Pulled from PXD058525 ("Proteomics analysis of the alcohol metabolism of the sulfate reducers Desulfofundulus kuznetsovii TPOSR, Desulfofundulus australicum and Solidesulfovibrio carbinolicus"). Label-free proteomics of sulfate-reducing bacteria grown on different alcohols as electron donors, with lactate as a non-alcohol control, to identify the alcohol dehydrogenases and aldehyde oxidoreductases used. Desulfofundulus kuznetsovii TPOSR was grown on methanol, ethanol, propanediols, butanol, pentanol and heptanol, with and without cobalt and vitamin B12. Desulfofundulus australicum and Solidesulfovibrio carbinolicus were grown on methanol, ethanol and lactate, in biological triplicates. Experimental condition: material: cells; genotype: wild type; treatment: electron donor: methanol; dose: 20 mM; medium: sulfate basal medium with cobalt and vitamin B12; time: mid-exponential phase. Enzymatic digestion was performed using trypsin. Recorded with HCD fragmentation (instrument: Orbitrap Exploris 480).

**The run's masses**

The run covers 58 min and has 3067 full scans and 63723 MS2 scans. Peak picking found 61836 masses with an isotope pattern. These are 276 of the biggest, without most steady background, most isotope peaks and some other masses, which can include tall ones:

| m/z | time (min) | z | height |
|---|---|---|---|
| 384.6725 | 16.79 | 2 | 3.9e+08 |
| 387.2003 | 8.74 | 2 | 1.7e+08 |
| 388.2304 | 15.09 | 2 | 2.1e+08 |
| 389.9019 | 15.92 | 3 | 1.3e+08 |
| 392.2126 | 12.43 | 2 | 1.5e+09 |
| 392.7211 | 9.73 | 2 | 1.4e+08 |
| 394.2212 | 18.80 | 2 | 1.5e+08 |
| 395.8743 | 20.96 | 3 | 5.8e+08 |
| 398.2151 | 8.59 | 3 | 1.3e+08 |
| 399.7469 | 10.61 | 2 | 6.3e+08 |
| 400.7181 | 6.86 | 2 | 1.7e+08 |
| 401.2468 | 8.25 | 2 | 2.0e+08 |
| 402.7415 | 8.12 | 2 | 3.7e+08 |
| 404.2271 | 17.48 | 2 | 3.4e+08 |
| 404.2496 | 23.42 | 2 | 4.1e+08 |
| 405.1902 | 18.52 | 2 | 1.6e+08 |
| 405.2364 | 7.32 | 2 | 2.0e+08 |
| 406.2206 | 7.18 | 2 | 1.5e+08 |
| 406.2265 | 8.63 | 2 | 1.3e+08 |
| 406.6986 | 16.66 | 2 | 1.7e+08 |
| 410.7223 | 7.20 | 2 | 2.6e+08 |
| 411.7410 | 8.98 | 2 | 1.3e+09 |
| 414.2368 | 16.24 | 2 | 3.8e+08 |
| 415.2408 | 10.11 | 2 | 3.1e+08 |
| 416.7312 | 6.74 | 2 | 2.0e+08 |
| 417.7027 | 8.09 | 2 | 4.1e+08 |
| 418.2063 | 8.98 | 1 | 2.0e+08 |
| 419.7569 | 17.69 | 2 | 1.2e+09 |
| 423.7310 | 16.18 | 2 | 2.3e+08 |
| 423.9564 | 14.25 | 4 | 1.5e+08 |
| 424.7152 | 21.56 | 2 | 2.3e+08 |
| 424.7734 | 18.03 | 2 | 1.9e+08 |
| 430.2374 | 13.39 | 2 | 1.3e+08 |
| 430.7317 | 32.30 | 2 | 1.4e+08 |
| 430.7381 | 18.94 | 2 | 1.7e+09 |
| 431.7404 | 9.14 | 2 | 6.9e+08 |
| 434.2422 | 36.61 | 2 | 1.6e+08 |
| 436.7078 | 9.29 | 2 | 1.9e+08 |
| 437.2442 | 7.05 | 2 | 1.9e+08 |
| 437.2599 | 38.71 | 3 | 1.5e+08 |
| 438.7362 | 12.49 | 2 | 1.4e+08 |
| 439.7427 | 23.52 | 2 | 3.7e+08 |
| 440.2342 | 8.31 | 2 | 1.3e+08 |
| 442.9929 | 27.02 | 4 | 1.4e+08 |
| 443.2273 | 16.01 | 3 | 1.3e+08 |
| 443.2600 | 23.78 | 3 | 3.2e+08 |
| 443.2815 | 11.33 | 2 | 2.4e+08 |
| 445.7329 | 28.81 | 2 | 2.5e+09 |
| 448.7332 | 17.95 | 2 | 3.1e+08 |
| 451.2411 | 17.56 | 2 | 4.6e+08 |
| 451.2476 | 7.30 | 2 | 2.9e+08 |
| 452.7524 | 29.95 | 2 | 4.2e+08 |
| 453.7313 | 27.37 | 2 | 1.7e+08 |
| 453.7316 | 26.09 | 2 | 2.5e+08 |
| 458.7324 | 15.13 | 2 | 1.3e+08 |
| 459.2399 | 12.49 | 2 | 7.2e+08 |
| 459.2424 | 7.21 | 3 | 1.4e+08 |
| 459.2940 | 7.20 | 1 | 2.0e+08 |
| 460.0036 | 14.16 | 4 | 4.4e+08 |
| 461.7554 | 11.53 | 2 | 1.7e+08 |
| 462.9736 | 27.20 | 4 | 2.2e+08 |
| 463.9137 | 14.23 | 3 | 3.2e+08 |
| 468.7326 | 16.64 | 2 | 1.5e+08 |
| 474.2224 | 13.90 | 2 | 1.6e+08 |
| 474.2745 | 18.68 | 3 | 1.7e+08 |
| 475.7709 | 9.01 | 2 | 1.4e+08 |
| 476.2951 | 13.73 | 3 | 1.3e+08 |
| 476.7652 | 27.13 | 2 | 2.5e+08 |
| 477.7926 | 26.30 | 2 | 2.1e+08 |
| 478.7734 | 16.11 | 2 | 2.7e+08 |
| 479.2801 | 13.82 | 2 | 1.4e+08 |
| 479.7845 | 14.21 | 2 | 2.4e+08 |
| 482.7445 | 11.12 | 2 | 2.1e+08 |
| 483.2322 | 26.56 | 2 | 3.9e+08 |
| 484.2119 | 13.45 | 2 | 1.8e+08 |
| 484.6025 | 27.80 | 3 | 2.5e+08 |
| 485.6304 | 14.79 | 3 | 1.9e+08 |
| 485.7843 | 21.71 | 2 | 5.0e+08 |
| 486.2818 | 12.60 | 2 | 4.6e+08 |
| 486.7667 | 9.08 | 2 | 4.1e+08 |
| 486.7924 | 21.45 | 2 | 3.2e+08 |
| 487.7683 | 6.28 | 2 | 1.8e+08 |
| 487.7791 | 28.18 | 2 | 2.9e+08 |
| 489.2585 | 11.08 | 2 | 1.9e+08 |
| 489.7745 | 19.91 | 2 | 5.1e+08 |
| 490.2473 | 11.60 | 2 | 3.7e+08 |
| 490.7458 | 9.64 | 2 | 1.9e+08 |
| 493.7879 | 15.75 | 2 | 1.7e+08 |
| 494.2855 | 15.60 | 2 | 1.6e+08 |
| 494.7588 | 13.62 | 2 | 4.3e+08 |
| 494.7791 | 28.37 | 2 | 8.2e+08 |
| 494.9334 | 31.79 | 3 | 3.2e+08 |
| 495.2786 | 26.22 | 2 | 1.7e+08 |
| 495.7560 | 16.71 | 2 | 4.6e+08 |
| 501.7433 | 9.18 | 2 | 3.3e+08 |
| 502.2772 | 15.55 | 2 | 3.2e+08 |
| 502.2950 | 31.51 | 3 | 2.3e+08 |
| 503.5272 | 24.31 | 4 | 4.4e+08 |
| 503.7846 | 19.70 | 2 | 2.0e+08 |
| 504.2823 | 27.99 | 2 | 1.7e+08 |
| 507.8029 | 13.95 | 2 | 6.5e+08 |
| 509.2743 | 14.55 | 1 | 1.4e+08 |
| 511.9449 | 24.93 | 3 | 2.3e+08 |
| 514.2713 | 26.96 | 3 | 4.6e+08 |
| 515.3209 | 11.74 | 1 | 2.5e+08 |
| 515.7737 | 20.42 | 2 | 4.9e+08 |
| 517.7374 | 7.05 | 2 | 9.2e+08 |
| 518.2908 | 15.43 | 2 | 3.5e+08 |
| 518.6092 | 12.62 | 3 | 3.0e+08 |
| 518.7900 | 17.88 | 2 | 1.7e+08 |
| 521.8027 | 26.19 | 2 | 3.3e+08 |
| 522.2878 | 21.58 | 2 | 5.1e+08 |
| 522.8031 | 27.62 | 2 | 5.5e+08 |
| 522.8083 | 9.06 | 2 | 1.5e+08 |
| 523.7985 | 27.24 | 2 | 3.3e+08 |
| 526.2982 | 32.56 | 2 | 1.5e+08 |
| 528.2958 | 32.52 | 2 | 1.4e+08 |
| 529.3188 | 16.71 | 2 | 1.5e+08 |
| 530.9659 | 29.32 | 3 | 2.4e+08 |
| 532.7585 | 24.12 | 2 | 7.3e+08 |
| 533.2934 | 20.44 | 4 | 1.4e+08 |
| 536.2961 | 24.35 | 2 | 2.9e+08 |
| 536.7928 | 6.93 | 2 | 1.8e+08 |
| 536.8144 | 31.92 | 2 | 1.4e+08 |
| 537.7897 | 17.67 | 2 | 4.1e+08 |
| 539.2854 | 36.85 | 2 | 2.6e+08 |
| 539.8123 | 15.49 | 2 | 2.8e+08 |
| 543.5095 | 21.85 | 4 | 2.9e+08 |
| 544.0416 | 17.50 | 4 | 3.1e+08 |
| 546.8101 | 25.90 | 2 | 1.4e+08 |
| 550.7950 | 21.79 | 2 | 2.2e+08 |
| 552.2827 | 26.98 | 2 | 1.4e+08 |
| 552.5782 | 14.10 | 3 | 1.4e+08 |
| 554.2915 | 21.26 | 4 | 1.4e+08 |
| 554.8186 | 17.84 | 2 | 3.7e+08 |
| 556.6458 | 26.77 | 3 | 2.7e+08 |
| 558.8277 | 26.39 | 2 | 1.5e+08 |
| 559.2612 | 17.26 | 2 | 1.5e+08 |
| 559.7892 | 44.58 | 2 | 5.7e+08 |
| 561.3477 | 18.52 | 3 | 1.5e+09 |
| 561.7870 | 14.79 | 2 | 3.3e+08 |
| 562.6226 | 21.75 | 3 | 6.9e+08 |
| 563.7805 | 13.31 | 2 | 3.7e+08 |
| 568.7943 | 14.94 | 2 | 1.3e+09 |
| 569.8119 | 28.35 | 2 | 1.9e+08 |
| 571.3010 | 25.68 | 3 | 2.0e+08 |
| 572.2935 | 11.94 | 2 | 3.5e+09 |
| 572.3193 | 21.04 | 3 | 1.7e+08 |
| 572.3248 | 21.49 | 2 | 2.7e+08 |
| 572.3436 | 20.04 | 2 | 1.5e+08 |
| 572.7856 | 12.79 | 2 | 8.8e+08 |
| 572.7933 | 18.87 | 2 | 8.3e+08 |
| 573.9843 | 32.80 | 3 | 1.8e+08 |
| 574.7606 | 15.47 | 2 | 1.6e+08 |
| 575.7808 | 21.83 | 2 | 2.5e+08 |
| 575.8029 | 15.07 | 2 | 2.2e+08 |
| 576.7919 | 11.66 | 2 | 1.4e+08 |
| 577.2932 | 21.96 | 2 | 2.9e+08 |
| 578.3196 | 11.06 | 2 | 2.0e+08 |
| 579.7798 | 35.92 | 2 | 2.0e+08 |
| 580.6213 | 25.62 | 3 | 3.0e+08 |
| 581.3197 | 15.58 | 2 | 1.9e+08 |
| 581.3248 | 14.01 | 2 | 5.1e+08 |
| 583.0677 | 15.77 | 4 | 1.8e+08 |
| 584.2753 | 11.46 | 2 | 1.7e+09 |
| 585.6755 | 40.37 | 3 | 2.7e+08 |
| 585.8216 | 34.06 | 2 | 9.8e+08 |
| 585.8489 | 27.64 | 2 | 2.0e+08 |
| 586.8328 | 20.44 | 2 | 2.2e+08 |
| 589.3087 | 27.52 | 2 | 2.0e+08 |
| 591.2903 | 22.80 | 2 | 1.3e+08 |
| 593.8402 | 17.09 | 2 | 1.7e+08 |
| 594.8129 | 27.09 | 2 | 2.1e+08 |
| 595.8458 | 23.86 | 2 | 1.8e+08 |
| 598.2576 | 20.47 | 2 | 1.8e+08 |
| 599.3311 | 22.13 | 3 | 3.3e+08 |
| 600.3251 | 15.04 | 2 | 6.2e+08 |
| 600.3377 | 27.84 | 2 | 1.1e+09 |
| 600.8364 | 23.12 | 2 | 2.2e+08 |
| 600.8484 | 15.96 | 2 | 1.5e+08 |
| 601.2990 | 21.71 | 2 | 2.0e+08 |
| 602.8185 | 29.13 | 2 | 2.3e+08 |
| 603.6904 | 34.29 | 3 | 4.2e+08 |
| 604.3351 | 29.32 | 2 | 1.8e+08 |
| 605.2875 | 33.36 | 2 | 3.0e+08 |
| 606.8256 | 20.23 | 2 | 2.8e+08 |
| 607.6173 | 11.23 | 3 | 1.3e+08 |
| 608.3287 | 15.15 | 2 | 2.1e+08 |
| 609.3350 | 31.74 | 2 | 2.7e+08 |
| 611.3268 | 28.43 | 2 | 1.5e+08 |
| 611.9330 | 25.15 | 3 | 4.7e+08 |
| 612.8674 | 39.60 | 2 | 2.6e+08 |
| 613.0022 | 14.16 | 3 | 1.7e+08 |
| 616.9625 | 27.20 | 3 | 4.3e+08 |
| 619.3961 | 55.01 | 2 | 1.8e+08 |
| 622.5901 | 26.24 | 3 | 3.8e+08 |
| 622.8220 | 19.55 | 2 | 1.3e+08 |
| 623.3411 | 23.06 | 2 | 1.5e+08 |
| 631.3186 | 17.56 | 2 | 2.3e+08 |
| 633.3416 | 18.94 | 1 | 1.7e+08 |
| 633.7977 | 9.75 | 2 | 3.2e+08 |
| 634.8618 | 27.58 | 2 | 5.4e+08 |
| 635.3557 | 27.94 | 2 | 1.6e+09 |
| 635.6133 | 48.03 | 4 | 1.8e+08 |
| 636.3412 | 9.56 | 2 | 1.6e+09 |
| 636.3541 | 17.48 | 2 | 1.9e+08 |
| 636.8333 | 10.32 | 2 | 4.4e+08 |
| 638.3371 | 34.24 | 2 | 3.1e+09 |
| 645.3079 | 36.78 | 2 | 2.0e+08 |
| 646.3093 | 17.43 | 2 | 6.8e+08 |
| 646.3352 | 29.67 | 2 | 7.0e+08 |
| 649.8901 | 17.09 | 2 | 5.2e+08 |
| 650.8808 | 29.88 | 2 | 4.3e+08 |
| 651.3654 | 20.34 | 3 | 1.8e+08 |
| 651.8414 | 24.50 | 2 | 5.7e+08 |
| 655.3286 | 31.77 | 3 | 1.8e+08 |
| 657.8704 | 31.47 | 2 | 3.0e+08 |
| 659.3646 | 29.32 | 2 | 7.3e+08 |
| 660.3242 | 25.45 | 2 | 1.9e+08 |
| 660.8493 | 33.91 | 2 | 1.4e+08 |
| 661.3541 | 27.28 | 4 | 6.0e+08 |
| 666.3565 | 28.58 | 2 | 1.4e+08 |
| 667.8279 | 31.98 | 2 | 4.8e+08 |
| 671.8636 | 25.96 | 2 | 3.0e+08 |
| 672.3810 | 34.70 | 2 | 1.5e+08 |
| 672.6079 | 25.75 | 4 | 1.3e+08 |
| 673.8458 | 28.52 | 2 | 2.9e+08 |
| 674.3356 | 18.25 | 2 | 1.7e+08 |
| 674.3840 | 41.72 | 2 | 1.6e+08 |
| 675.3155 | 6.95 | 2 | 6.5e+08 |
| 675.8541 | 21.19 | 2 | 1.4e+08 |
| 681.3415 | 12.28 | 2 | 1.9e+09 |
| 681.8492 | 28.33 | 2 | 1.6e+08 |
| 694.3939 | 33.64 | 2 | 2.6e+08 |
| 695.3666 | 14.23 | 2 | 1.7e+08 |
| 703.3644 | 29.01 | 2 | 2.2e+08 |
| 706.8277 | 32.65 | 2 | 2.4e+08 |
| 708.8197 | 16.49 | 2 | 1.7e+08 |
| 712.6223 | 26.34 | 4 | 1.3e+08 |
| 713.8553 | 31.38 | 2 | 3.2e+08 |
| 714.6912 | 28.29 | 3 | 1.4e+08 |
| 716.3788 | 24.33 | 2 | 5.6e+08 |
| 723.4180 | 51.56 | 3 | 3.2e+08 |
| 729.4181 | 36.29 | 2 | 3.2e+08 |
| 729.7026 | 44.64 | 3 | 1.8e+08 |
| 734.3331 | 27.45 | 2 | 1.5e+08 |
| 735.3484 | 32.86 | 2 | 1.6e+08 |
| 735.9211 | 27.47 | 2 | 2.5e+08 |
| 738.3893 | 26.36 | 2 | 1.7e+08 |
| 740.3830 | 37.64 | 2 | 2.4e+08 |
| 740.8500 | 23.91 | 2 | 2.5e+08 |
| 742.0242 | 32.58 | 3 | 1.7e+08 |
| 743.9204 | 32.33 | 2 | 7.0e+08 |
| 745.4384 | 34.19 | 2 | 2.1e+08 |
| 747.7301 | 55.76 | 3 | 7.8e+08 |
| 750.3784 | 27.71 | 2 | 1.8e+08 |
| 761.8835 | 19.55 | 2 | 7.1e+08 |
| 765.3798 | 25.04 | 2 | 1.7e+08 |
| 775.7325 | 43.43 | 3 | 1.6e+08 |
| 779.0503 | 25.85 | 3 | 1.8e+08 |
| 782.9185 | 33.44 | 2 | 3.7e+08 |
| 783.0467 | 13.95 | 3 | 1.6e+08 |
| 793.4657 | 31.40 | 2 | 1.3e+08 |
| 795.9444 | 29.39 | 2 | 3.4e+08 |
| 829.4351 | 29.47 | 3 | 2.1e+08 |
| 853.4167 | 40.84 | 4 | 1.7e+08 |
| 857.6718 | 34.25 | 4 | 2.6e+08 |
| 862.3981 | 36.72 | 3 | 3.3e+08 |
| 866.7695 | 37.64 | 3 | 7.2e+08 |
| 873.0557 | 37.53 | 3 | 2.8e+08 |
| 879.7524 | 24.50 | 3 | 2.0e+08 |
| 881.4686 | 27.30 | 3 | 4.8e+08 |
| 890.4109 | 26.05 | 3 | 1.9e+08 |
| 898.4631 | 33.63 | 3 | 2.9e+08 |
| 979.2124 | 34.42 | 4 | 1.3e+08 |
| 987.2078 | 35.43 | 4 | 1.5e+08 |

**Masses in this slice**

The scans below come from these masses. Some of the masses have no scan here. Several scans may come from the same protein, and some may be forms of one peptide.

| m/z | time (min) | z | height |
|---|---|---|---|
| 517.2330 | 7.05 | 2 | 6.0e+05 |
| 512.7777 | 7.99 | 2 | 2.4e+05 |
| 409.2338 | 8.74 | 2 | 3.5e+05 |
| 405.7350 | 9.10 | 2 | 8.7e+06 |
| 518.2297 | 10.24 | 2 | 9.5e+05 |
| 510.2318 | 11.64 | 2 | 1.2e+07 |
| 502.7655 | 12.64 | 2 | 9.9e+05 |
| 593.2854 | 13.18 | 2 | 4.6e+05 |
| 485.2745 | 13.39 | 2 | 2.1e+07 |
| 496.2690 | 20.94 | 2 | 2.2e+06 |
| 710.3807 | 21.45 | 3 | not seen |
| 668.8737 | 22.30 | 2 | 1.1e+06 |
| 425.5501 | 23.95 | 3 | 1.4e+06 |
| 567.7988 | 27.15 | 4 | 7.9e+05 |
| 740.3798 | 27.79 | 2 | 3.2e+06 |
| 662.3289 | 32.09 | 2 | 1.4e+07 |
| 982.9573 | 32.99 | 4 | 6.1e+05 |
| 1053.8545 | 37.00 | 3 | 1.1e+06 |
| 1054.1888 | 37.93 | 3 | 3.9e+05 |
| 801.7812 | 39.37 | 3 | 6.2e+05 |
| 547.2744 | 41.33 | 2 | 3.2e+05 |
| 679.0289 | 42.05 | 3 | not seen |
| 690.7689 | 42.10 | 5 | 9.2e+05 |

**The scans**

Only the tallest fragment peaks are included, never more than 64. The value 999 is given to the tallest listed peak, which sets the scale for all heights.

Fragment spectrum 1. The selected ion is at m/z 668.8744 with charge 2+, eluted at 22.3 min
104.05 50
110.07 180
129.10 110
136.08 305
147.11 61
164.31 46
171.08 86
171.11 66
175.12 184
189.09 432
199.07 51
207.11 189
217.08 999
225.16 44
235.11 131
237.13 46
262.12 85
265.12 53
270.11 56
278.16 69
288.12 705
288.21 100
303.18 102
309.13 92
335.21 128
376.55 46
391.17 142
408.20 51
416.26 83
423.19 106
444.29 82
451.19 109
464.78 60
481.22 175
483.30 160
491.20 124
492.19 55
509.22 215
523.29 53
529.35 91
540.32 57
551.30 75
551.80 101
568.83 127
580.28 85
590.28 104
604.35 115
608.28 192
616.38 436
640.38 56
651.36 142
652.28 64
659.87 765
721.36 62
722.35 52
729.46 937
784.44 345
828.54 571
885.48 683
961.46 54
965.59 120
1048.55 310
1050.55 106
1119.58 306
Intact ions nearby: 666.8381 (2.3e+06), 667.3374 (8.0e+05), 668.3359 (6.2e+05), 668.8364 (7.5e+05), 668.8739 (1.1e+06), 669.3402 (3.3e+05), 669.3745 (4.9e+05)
Fragment matches:
y7: 729.46
precursor-H2O++: 659.87
y8: 828.54
y6: 616.38
b5: 509.22
b6: 608.28
y1: 175.12
H immonium: 110.07
a5: 481.22
y9++: 483.30
y11++: 568.83
b5-H2O: 491.20
y9: 965.59
y12++: 604.35
b6-H2O: 590.28
y3: 303.18
y5: 529.35
y4: 416.26
b7: 721.36
y10++: 540.32
b5-NH3: 492.19
int(GNHV): 408.20
What it could be:
#1 EAGNHVISIIGAR [secure]

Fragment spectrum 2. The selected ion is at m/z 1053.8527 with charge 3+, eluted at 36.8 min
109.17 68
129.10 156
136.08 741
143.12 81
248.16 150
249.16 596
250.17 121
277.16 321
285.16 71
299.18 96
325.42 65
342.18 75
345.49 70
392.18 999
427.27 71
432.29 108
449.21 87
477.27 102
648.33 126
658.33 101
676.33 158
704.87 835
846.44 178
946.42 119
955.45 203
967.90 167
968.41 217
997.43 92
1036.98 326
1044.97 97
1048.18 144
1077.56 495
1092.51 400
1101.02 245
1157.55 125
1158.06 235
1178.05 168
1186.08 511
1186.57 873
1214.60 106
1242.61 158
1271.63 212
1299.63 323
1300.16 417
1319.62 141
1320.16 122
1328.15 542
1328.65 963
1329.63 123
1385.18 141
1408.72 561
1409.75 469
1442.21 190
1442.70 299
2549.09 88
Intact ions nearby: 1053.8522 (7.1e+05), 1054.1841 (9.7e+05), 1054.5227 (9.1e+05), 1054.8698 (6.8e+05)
Fragment matches:
b3: 392.18
y25++ 13C: 1328.65
y21++ 13C: 1186.57
y13++: 704.87
Y immonium: 136.08
a2: 249.16
y13: 1408.72
y25++: 1328.15
y21++: 1186.08
y10: 1077.56
y19-NH3++: 1092.51
y18++: 1036.98
y24++: 1299.63
b2: 277.16
y19++: 1101.02
y20++ 13C: 1158.06
y17++: 955.45
y27++: 1442.21
b9: 846.44
y22++: 1242.61
b7: 676.33
y1-H2O: 129.10
y2: 248.16
precursor-NH3+++: 1048.18
y25-NH3++: 1319.62
a7: 648.33
y20++: 1157.55
y4: 432.29
y11: 1214.60
b7-H2O: 658.33
int(LGGG): 285.16
What it could be:
#1 YLDLGGGLGIQYNEEEPPHPSEFGQALTK [secure]

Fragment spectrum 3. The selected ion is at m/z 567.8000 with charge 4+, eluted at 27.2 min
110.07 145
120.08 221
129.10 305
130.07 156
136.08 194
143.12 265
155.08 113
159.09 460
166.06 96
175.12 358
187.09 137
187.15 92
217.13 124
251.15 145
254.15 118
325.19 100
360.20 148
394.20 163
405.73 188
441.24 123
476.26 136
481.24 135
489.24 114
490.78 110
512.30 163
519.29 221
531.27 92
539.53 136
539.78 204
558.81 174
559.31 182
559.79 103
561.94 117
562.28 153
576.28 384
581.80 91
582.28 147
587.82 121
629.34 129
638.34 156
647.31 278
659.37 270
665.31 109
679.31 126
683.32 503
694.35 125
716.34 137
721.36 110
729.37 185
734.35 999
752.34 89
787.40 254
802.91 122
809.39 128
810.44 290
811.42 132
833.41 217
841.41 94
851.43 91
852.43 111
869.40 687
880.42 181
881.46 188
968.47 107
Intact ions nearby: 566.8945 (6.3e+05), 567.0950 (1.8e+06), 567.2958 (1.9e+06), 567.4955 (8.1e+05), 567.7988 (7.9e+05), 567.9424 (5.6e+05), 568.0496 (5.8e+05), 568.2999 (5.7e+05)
Fragment matches:
y1-H2O: 129.10
F immonium: 120.08
y18++++ 13C: 539.78
y7: 880.42
b11++: 638.34
b2: 251.15
H immonium: 110.07
y18++++: 539.53
b11-H2O++: 629.34
y6: 809.39
y5: 694.35
b10++: 587.82
b9++: 531.27
What it could be:
#1 IHEEGERIPLTIADFDREK [probable]

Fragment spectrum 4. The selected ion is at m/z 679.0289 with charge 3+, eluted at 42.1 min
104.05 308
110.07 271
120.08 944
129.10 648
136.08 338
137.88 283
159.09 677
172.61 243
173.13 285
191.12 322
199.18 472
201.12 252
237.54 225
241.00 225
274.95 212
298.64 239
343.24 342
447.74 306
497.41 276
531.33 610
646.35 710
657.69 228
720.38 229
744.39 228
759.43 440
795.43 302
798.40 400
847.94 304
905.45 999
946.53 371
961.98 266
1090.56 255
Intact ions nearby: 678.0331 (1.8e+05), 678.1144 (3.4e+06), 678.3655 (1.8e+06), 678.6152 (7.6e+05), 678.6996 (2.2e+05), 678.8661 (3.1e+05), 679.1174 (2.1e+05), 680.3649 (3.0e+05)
Fragment matches: none
What it could be: none found

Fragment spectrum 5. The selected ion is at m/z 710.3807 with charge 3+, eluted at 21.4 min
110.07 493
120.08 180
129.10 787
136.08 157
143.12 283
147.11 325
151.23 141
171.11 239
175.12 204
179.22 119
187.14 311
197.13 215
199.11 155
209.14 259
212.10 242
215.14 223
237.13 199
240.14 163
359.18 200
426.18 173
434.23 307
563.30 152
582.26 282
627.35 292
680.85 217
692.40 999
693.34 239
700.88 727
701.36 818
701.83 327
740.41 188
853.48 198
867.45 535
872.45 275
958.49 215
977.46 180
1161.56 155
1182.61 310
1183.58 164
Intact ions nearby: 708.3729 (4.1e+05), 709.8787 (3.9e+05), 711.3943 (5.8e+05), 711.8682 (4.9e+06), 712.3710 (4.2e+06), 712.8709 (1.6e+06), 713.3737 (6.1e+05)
Fragment matches: none
What it could be: unassigned

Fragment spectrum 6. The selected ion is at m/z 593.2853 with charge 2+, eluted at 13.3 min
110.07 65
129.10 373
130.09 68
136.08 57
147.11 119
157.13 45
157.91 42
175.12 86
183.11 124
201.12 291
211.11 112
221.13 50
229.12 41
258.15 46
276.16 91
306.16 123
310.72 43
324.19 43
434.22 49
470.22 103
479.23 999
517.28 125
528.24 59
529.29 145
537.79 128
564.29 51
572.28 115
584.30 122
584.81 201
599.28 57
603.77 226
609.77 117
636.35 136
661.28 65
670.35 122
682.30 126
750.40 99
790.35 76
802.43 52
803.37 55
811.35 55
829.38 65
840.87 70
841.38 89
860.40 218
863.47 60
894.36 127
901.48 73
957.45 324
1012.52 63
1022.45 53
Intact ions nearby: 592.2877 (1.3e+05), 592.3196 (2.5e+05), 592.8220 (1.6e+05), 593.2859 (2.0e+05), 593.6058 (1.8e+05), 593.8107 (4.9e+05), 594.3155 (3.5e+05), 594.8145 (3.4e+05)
Fragment matches: none
What it could be: unassigned

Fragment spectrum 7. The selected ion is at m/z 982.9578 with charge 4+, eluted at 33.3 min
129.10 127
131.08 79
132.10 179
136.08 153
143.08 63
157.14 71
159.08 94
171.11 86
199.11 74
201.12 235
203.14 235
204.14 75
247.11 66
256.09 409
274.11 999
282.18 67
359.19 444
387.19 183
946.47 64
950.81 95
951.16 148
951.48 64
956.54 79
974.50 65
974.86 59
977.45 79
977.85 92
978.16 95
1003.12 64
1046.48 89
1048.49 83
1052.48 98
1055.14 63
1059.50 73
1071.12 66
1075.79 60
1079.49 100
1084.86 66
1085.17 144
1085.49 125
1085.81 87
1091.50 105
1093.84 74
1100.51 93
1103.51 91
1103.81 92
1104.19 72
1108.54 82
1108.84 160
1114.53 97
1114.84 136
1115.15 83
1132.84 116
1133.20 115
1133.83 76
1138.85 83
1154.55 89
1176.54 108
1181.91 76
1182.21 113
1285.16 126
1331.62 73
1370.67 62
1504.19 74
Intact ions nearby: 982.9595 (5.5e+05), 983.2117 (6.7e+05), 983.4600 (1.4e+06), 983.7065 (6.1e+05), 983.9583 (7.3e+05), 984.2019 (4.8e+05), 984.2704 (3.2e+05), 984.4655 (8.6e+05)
Fragment matches: none
What it could be: unassigned

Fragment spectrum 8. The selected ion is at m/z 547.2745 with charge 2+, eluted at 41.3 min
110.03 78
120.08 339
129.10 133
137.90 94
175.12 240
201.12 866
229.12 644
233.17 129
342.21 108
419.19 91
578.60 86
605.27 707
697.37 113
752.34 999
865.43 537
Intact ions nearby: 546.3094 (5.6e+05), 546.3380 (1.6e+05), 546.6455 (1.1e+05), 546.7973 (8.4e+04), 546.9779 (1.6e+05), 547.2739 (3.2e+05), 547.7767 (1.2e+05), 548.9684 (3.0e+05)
Fragment matches:
y5: 752.34
a2: 201.12
y4: 605.27
b2: 229.12
y6: 865.43
F immonium: 120.08
y1: 175.12
b3: 342.21
y3: 419.19
What it could be:
#1 DLLFWEDR [secure]

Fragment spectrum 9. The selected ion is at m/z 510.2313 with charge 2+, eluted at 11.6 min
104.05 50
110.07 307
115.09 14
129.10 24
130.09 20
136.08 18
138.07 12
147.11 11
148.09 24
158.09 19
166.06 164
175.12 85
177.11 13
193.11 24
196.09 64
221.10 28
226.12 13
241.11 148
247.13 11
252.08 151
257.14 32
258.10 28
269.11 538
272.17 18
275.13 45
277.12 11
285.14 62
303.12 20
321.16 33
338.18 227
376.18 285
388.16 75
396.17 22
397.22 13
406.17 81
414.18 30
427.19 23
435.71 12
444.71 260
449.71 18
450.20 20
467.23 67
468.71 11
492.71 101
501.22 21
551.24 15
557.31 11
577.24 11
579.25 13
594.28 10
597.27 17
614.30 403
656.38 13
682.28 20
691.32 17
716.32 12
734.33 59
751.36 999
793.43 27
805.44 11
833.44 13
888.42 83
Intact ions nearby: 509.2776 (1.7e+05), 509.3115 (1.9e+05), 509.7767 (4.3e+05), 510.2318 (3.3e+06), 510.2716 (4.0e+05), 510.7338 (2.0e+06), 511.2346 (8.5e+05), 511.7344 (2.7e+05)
Fragment matches:
y5: 751.36
b2: 269.11
y4: 614.30
H immonium: 110.07
y5++: 376.18
y6++: 444.71
y2: 338.18
a2: 241.11
y1: 175.12
y6: 888.42
b3: 406.17
b3-H2O: 388.16
y3: 467.23
int(HF): 285.14
y5-NH3: 734.33
M immonium: 104.05
int(HH): 275.13
y2-NH3: 321.16
int(HF-CO): 257.14
int(HFE): 414.18
int(HFE-H2O): 396.17
y3-NH3: 450.20
b5: 682.28
y1-NH3: 158.09
Y immonium: 136.08
y4-NH3: 597.27
int(HHFE): 551.24
y6-H2O++: 435.71
b4++: 277.12
int(HH-CO): 247.13
int(HFEY): 577.24
What it could be:
#1 MHHFEYR [secure]

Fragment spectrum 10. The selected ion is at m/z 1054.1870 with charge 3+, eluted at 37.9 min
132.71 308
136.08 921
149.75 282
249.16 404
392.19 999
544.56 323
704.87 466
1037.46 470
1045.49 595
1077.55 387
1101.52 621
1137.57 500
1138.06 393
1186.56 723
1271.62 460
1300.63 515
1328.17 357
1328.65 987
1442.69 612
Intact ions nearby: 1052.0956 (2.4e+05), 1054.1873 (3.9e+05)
Compared with scan 2, this peptide measures about 1.00 Da heavier. The peaks in common include scan 2's b3, y10 and y13++. Moved by the same mass, divided by the ion's charge: scan 2's y18++ to 1037.46, y19++ to 1101.52, y21++ to 1186.56, y25++ to 1328.65, y27++ to 1442.69.
Fragment matches:
b3: 392.19
y25++: 1328.65
Y immonium: 136.08
y21++: 1186.56
y19++: 1101.52
y27++: 1442.69
y18++: 1037.46
y13++: 704.87
y23++: 1271.62
a2: 249.16
y10: 1077.55
What it could be:
#1 YLDLGGGLGIQYN(deam)EEEPPHPSEFGQALTK [favoured]
#2 YLDLGGGLGIQ(deam)YNEEEPPHPSEFGQALTK [outside chance]

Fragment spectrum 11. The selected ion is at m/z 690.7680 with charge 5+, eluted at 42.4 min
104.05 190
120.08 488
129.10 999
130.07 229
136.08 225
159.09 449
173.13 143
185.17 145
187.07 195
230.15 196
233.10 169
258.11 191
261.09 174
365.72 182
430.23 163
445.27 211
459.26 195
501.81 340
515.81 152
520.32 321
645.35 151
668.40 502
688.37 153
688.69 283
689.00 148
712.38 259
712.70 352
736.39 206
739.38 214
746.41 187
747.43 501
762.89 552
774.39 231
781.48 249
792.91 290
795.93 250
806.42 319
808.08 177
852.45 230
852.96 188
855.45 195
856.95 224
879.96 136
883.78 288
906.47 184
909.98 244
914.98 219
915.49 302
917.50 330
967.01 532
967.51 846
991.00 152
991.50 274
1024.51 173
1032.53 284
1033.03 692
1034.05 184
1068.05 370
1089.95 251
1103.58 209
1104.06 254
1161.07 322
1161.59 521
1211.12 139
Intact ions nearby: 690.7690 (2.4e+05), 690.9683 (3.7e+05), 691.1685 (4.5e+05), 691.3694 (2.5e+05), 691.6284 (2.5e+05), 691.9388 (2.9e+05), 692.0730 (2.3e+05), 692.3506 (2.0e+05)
Fragment matches:
y16++ 13C: 967.51
y17++ 13C: 1033.03
y16++: 967.01
F immonium: 120.08
y18++: 1068.05
b8: 917.50
y20++: 1161.07
y17++: 1032.53
y17+++: 688.69
y18+++: 712.38
y13++: 795.93
y15++: 909.98
y20+++: 774.39
Y immonium: 136.08
y12++: 739.38
y19++: 1103.58
b2: 230.15
b8++: 459.26
int(DAA): 258.11
M immonium: 104.05
y6: 746.41
y8: 1024.51
int(PSKDFI): 688.37
b9++: 515.81
What it could be:
#1 KTPSKDFIIVDAAMNDLIRPSLYDSYHAIR [probable]

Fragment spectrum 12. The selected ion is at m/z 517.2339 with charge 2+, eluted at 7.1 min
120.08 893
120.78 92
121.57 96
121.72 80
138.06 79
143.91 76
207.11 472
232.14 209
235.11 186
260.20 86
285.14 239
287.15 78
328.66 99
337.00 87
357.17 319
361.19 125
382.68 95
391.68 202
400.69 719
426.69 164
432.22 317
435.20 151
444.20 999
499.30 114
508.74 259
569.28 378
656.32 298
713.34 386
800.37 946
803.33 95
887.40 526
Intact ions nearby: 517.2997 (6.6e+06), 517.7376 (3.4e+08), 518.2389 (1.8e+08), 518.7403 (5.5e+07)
Fragment matches: none
What it could be: not identified
Part of the spectrum fits: FSSGSHAEGR, charge 2, m/z 517.74; its peaks: y2 232.14, b2 235.11, y3 361.19, y4 432.22, y5 569.28, y6 656.32, y8 800.37, b8 803.33

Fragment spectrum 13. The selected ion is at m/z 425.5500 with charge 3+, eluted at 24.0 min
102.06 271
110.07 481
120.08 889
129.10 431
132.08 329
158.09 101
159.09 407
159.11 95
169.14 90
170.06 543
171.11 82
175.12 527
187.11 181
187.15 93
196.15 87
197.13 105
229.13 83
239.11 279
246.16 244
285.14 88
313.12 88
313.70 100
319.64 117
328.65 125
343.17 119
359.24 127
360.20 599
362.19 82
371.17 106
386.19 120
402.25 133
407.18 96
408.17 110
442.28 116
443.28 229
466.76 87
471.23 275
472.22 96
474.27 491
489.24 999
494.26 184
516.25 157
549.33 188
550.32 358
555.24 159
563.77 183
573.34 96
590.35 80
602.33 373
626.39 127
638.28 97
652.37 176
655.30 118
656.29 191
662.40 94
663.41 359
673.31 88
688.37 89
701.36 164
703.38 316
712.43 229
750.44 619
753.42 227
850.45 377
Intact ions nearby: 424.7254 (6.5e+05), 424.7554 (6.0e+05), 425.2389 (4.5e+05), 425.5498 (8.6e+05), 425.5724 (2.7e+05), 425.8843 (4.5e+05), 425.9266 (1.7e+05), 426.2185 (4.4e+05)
Fragment matches:
y4: 489.24
F immonium: 120.08
y3: 360.20
y1: 175.12
H immonium: 110.07
W immonium: 159.09
y7: 850.45
y5: 602.33
y6: 703.38
int(TH): 239.11
y4-H2O: 471.23
E immonium: 102.06
y2: 246.16
y8++: 494.26
int(THF): 386.19
y3-NH3: 343.17
b5-H2O: 655.30
y1-NH3: 158.09
b3-H2O: 407.18
y4-NH3: 472.22
int(HF): 285.14
b5: 673.31
y2-NH3: 229.13
What it could be:
#1 WTHFTLENAR [secure]
Probable co-eluting peptide: GKPVGFDVDIAR, charge 3, m/z 425.24; its peaks: y3 359.24, y4 474.27, y5 573.34, y6 688.37, b7 701.36

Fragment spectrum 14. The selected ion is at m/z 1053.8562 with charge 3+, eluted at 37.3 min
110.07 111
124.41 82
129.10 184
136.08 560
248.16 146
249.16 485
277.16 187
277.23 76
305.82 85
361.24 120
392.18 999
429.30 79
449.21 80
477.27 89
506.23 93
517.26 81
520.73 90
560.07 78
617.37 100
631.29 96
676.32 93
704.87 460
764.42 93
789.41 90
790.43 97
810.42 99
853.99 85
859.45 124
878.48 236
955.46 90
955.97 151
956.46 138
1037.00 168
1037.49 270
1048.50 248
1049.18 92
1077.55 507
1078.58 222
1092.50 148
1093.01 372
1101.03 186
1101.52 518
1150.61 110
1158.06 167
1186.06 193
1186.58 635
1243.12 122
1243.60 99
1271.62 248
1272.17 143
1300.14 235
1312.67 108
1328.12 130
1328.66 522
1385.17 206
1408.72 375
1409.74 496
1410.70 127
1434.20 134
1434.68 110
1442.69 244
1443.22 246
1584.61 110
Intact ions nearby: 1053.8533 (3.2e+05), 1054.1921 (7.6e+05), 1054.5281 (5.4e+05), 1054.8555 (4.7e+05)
The same precursor as scan 2. Recurring here: that scan's y10, y13, y13++, y17++, y18++, y19++, y21++ and y25++.
Fragment matches:
b3: 392.18
Y immonium: 136.08
y10: 1077.55
y13 13C: 1409.74
a2: 249.16
y13++: 704.87
y13: 1408.72
y19-NH3++ 13C: 1093.01
y21++: 1186.06
b2: 277.16
y19++: 1101.03
y1-H2O: 129.10
y18++: 1037.00
y19-NH3++: 1092.50
y2: 248.16
y25++: 1328.12
y3: 361.24
H immonium: 110.07
y6: 617.37
y7: 764.42
b7: 676.32
y17++: 955.46
b8: 789.41
What it could be:
#1 YLDLGGGLGIQYNEEEPPHPSEFGQALTK [secure]

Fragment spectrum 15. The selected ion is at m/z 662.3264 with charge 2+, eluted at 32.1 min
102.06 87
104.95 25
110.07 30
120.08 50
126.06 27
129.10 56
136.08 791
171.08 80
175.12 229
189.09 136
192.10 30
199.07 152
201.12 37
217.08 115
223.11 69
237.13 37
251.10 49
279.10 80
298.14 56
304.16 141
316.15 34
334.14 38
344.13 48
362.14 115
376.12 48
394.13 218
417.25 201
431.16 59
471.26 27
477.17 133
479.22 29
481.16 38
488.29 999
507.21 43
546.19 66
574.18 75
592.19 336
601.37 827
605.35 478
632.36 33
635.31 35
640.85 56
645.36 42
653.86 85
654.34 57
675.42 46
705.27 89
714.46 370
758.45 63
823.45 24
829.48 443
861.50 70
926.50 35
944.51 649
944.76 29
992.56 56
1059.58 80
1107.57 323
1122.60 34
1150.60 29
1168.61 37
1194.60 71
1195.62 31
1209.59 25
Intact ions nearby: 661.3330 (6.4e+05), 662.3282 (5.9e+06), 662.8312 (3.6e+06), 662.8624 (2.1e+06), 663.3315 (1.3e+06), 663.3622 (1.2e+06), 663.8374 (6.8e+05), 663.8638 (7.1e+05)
Fragment matches:
y4: 488.29
y5: 601.37
Y immonium: 136.08
y8: 944.51
y7: 829.48
y6: 714.46
b5-H2O: 592.19
y9: 1107.57
y1: 175.12
int(YDD): 394.13
y3: 417.25
b2-H2O: 199.07
y2: 304.16
a2: 189.09
b4-H2O: 477.17
b2: 217.08
b3-H2O: 362.14
b6-H2O: 705.27
a1: 102.06
int(YD): 279.10
y10: 1194.60
int(SY-CO): 223.11
int(SY): 251.10
int(YDDL): 507.21
int(SYDD): 481.16
y8-H2O: 926.50
y4-NH3: 471.26
What it could be:
#1 ESYDDLIALER [secure]

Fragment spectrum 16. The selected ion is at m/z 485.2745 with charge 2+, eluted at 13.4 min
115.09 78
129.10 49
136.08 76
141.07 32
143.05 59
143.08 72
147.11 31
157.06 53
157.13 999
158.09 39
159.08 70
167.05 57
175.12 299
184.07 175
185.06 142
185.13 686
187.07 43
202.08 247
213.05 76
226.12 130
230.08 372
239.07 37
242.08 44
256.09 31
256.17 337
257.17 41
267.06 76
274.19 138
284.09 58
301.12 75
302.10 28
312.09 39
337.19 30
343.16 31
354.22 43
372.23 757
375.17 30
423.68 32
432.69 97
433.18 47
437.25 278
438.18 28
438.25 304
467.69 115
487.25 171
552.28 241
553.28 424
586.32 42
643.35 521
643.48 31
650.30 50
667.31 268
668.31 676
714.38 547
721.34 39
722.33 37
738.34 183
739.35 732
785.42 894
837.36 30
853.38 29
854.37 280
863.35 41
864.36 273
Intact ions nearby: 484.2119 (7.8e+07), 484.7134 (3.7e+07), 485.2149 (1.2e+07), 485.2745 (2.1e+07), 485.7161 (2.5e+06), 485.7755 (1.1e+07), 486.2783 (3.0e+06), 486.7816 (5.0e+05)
Fragment matches:
a2: 157.13
y8: 785.42
y3: 372.23
b2: 185.13
y7: 714.38
y6: 643.35
b3: 256.17
y4: 487.25
int(PQ): 226.12
int(AA-CO): 115.09
int(AA): 143.08
y1-H2O: 129.10
y3-H2O: 354.22
y5: 586.32
y1: 147.11
int(AGVD): 343.16
What it could be:
#1 ALAAGVDPQK [secure]
Probable co-eluting peptide: NDADDYVR, charge 2, m/z 484.21; its peaks: y1 175.12, b2 230.08, y2 274.19, b3 301.12, y3 437.25, y4 552.28, y5 667.31, y6 738.34, y7 853.38

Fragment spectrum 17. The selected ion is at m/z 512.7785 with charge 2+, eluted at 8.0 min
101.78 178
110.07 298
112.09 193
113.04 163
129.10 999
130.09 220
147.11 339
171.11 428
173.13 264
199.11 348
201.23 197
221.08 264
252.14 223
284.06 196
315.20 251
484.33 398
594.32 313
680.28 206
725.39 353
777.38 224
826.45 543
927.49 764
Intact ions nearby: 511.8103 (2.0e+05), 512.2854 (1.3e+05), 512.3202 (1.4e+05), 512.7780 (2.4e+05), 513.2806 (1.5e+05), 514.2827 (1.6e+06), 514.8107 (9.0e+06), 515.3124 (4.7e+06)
Fragment matches:
y1-H2O: 129.10
y8: 927.49
y7: 826.45
a2: 171.11
y6: 725.39
b2: 199.11
y1: 147.11
H immonium: 110.07
y1-NH3: 130.09
What it could be:
#1 PTTAQEIHK [probable]

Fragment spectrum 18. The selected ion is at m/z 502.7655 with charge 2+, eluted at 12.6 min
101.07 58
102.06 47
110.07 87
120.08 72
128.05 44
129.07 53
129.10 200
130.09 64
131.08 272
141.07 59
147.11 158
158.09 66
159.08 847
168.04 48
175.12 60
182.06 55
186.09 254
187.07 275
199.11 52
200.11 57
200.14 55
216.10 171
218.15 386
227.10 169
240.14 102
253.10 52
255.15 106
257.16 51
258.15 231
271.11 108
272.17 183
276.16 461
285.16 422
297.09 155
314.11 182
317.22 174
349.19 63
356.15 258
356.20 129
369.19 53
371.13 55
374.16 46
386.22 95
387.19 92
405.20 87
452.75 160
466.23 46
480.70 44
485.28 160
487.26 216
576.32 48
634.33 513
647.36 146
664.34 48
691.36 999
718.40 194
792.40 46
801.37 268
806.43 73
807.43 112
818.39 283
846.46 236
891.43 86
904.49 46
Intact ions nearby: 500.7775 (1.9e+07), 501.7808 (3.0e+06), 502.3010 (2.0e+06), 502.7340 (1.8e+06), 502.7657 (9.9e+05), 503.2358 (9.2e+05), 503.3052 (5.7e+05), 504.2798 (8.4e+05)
Fragment matches:
b2: 159.08
y2: 218.15
a2: 131.08
y9: 846.46
y1-H2O: 129.10
y7: 718.40
b3: 216.10
y1: 147.11
y6: 647.36
y1-NH3: 130.09
y3: 349.19
b2-H2O: 141.07
Q immonium: 101.07
int(AGA): 200.11
y2-H2O: 200.14
y5: 576.32
What it could be:
#1 SAGAAAQVMAK [secure]

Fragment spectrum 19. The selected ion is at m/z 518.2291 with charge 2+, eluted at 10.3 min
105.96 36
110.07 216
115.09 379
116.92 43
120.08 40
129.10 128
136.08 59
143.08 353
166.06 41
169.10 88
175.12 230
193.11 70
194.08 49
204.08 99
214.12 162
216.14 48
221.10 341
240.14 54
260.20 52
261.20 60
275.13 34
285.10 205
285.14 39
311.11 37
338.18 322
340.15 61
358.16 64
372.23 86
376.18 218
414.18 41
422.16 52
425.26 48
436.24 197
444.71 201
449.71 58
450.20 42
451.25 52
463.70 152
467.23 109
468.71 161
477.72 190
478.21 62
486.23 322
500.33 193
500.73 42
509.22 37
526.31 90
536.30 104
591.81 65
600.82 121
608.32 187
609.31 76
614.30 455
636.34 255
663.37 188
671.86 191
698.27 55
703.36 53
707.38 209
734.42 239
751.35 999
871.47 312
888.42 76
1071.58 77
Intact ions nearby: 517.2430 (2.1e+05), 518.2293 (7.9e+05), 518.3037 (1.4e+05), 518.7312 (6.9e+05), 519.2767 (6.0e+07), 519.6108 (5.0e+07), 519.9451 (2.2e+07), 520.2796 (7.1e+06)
Compared with scan 9, this peptide measures about 16.00 Da heavier. The peaks in common include scan 9's y1, y2, y3, y4, y5, y5++, y6 and y6++. Shifted by that mass: scan 9's b2 to 285.10, b3 to 422.16, b5 to 698.27.
Fragment matches:
y5: 751.35
y4: 614.30
b2-CH4SO: 221.10
y2: 338.18
precursor-CH4SO++: 486.23
y1: 175.12
y5++: 376.18
H immonium: 110.07
b2: 285.10
y6++: 444.71
y3: 467.23
y6: 888.42
b3-CH4SO: 358.16
Y immonium: 136.08
b5: 698.27
b3: 422.16
y3-NH3: 450.20
int(HFE): 414.18
F immonium: 120.08
precursor-H2O++: 509.22
What it could be:
#1 M(ox)HHFEYR [secure]

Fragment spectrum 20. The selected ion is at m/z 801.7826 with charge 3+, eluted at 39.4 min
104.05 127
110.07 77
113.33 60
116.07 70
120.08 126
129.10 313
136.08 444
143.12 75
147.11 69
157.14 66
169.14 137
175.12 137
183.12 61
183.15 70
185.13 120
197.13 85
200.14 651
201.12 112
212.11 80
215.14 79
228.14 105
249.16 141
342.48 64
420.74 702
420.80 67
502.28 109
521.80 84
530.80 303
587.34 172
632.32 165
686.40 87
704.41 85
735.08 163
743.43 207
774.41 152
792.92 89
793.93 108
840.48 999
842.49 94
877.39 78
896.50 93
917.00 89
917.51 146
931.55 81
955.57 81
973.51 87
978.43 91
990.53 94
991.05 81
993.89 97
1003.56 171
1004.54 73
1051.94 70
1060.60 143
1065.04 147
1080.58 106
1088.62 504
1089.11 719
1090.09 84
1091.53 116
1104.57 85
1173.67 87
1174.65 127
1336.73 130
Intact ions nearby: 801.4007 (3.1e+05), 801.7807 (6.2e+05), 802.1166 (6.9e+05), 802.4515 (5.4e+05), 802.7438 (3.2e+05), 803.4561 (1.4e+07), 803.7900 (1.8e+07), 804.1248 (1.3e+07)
Fragment matches:
y9: 840.48
y9++: 420.74
a2: 200.14
Y immonium: 136.08
y8: 743.43
y1: 175.12
y10++: 502.28
b2: 228.14
y7: 686.40
b9: 931.55
int(PGG): 212.11
H immonium: 110.07
What it could be:
#1 NIPVGTLVHNLELYPGGGGQLVR [probable]

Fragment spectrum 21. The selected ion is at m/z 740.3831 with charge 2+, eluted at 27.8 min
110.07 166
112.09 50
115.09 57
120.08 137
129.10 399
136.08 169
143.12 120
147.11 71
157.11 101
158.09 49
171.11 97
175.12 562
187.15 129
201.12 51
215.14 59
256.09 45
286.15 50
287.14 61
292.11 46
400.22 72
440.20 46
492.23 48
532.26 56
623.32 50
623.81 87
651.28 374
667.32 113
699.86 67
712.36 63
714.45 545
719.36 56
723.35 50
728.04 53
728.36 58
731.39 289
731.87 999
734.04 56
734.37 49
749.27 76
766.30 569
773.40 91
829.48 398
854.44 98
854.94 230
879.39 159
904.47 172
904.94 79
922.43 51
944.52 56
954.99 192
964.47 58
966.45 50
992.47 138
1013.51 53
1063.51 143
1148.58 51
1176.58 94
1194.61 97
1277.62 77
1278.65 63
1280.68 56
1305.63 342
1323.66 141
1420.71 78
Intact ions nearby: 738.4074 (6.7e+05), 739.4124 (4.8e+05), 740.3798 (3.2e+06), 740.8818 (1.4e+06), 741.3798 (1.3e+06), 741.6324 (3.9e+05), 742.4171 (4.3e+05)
Compared with scan 15, this peptide measures about 156.11 Da heavier. The peaks in common include scan 15's y1, y6, y7, y8 and y10.
Fragment matches:
precursor-NH3++: 731.87
b6: 766.30
y1: 175.12
y6: 714.45
y7: 829.48
b5: 651.28
b11: 1305.63
Y immonium: 136.08
b7: 879.39
b9: 1063.51
y11: 1323.66
b8: 992.47
y1-H2O: 157.11
y10: 1194.61
b10: 1176.58
b6-NH3: 749.27
y3-NH3: 400.22
y2-NH3: 287.14
y8: 944.52
b9++: 532.26
R-NH3 immonium: 112.09
b2: 286.15
y1-NH3: 158.09
b7++: 440.20
What it could be:
#1 RESYDDLIALER [secure]

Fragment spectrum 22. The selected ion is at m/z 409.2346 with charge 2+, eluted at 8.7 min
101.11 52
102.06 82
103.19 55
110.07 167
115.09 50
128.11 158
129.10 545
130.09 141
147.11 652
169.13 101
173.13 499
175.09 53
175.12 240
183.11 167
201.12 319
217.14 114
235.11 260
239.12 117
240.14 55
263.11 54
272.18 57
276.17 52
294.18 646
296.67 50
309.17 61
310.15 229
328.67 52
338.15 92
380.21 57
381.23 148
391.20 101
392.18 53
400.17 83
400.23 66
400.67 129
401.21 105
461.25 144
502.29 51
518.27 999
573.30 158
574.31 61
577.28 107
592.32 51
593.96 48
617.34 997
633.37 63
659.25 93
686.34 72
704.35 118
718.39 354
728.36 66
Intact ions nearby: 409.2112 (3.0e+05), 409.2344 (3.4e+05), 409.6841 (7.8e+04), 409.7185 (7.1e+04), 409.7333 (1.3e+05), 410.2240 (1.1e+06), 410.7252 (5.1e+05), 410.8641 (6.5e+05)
Fragment matches:
y5: 518.27
y6: 617.34
a2: 173.13
y7: 718.39
b2: 201.12
y1: 175.12
b2-H2O: 183.11
y4: 461.25
precursor-H2O++: 400.23
y6++: 309.17
What it could be:
#1 VTVGGQTR [secure]

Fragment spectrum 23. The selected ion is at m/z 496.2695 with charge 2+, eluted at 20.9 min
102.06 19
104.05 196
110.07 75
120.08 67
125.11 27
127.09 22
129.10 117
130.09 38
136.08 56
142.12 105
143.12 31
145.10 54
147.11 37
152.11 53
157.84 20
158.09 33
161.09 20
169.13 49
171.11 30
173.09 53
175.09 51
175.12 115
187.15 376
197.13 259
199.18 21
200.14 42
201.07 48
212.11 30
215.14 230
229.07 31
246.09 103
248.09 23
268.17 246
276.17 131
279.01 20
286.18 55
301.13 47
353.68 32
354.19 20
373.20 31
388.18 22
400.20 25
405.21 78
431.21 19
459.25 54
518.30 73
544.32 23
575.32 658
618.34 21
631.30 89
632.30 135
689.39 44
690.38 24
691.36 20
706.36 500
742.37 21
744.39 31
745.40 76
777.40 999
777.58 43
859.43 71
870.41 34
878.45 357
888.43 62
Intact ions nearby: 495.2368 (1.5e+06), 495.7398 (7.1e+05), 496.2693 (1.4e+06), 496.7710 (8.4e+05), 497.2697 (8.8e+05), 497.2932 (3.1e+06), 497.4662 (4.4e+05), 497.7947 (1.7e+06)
Fragment matches:
y7: 777.40
y5: 575.32
y6: 706.36
a2: 187.15
y8: 878.45
b2-H2O: 197.13
b3-H2O: 268.17
b2: 215.14
M immonium: 104.05
y2: 276.17
y1: 175.12
y3: 405.21
y4: 518.30
b3: 286.18
int(TA-CO): 145.10
int(TA): 173.09
y1-NH3: 158.09
y6++: 353.68
int(GI-CO): 143.12
int(GI): 171.11
E immonium: 102.06
y8-NH3++: 431.21
What it could be:
#1 LTAMGIETR [secure]

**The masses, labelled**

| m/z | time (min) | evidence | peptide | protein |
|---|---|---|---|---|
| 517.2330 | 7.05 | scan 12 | unknown | - |
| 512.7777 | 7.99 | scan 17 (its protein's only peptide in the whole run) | PTTAQEIHK | Fic family protein (A0A4P6HLF6) (rests on one peptide) |
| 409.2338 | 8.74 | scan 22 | VTVGGQTR | Ferredoxin--NADP+ reductase (A0A1M5AHA4) |
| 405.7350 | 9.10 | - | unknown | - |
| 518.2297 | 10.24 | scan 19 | M(ox)HHFEYR | lysA |
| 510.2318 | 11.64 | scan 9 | MHHFEYR | lysA |
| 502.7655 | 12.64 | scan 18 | SAGAAAQVMAK | rplB |
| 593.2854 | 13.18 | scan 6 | unknown | - |
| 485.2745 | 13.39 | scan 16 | ALAAGVDPQK | lysA |
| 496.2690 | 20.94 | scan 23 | LTAMGIETR | lysA |
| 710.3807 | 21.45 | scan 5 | unknown | - |
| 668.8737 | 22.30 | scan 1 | EAGNHVISIIGAR | Ferredoxin--NADP+ reductase (A0A1M5AHA4) |
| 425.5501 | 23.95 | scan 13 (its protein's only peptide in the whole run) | WTHFTLENAR | Glycosyl transferase (A0A4P6HP97) (rests on one peptide) |
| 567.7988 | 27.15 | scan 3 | IHEEGERIPLTIADFDREK | Ferredoxin--NADP+ reductase (A0A1M5AHA4) |
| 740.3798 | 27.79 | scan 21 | RESYDDLIALER | lysA |
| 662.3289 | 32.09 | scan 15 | ESYDDLIALER | lysA |
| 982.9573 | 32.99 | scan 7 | unknown | - |
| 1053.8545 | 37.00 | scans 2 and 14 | YLDLGGGLGIQYNEEEPPHPSEFGQALTK | lysA |
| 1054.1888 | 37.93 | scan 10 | YLDLGGGLGIQYN(deam)EEEPPHPSEFGQALTK (uncertain) | lysA, if the peptide is right |
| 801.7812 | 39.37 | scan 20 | NIPVGTLVHNLELYPGGGGQLVR | rplB |
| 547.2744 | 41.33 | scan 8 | DLLFWEDR | Ferredoxin--NADP+ reductase (A0A1M5AHA4) |
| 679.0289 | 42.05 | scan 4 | unknown | - |
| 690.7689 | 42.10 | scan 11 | KTPSKDFIIVDAAMNDLIRPSLYDSYHAIR | lysA |

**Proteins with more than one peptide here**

- Scans 1, 3, 8 and 22: 4 peptides of Ferredoxin--NADP+ reductase (SAMN02745218_01906, A0A1M5AHA4, Desulfofundulus australicus). These scans cover residues 38-56, 122-134, 137-144 and 229-236 of its 283 residues.
- Scans 2, 9, 11, 14, 15, 16, 19, 21 and 23: 7 peptides of Diaminopimelate decarboxylase (lysA, A0A4P6HKB5, Solidesulfovibrio carbinolicus). These scans cover residues 1-7, 89-98, 224-261, 294-323 and 401-412 of its 412 residues. Scan 10 may belong here too.
- Scans 18 and 20: 2 peptides of Large ribosomal subunit protein uL2 (rplB, A0A1M4YY88, Desulfofundulus australicus). These scans cover residues 134-167 of its 274 residues.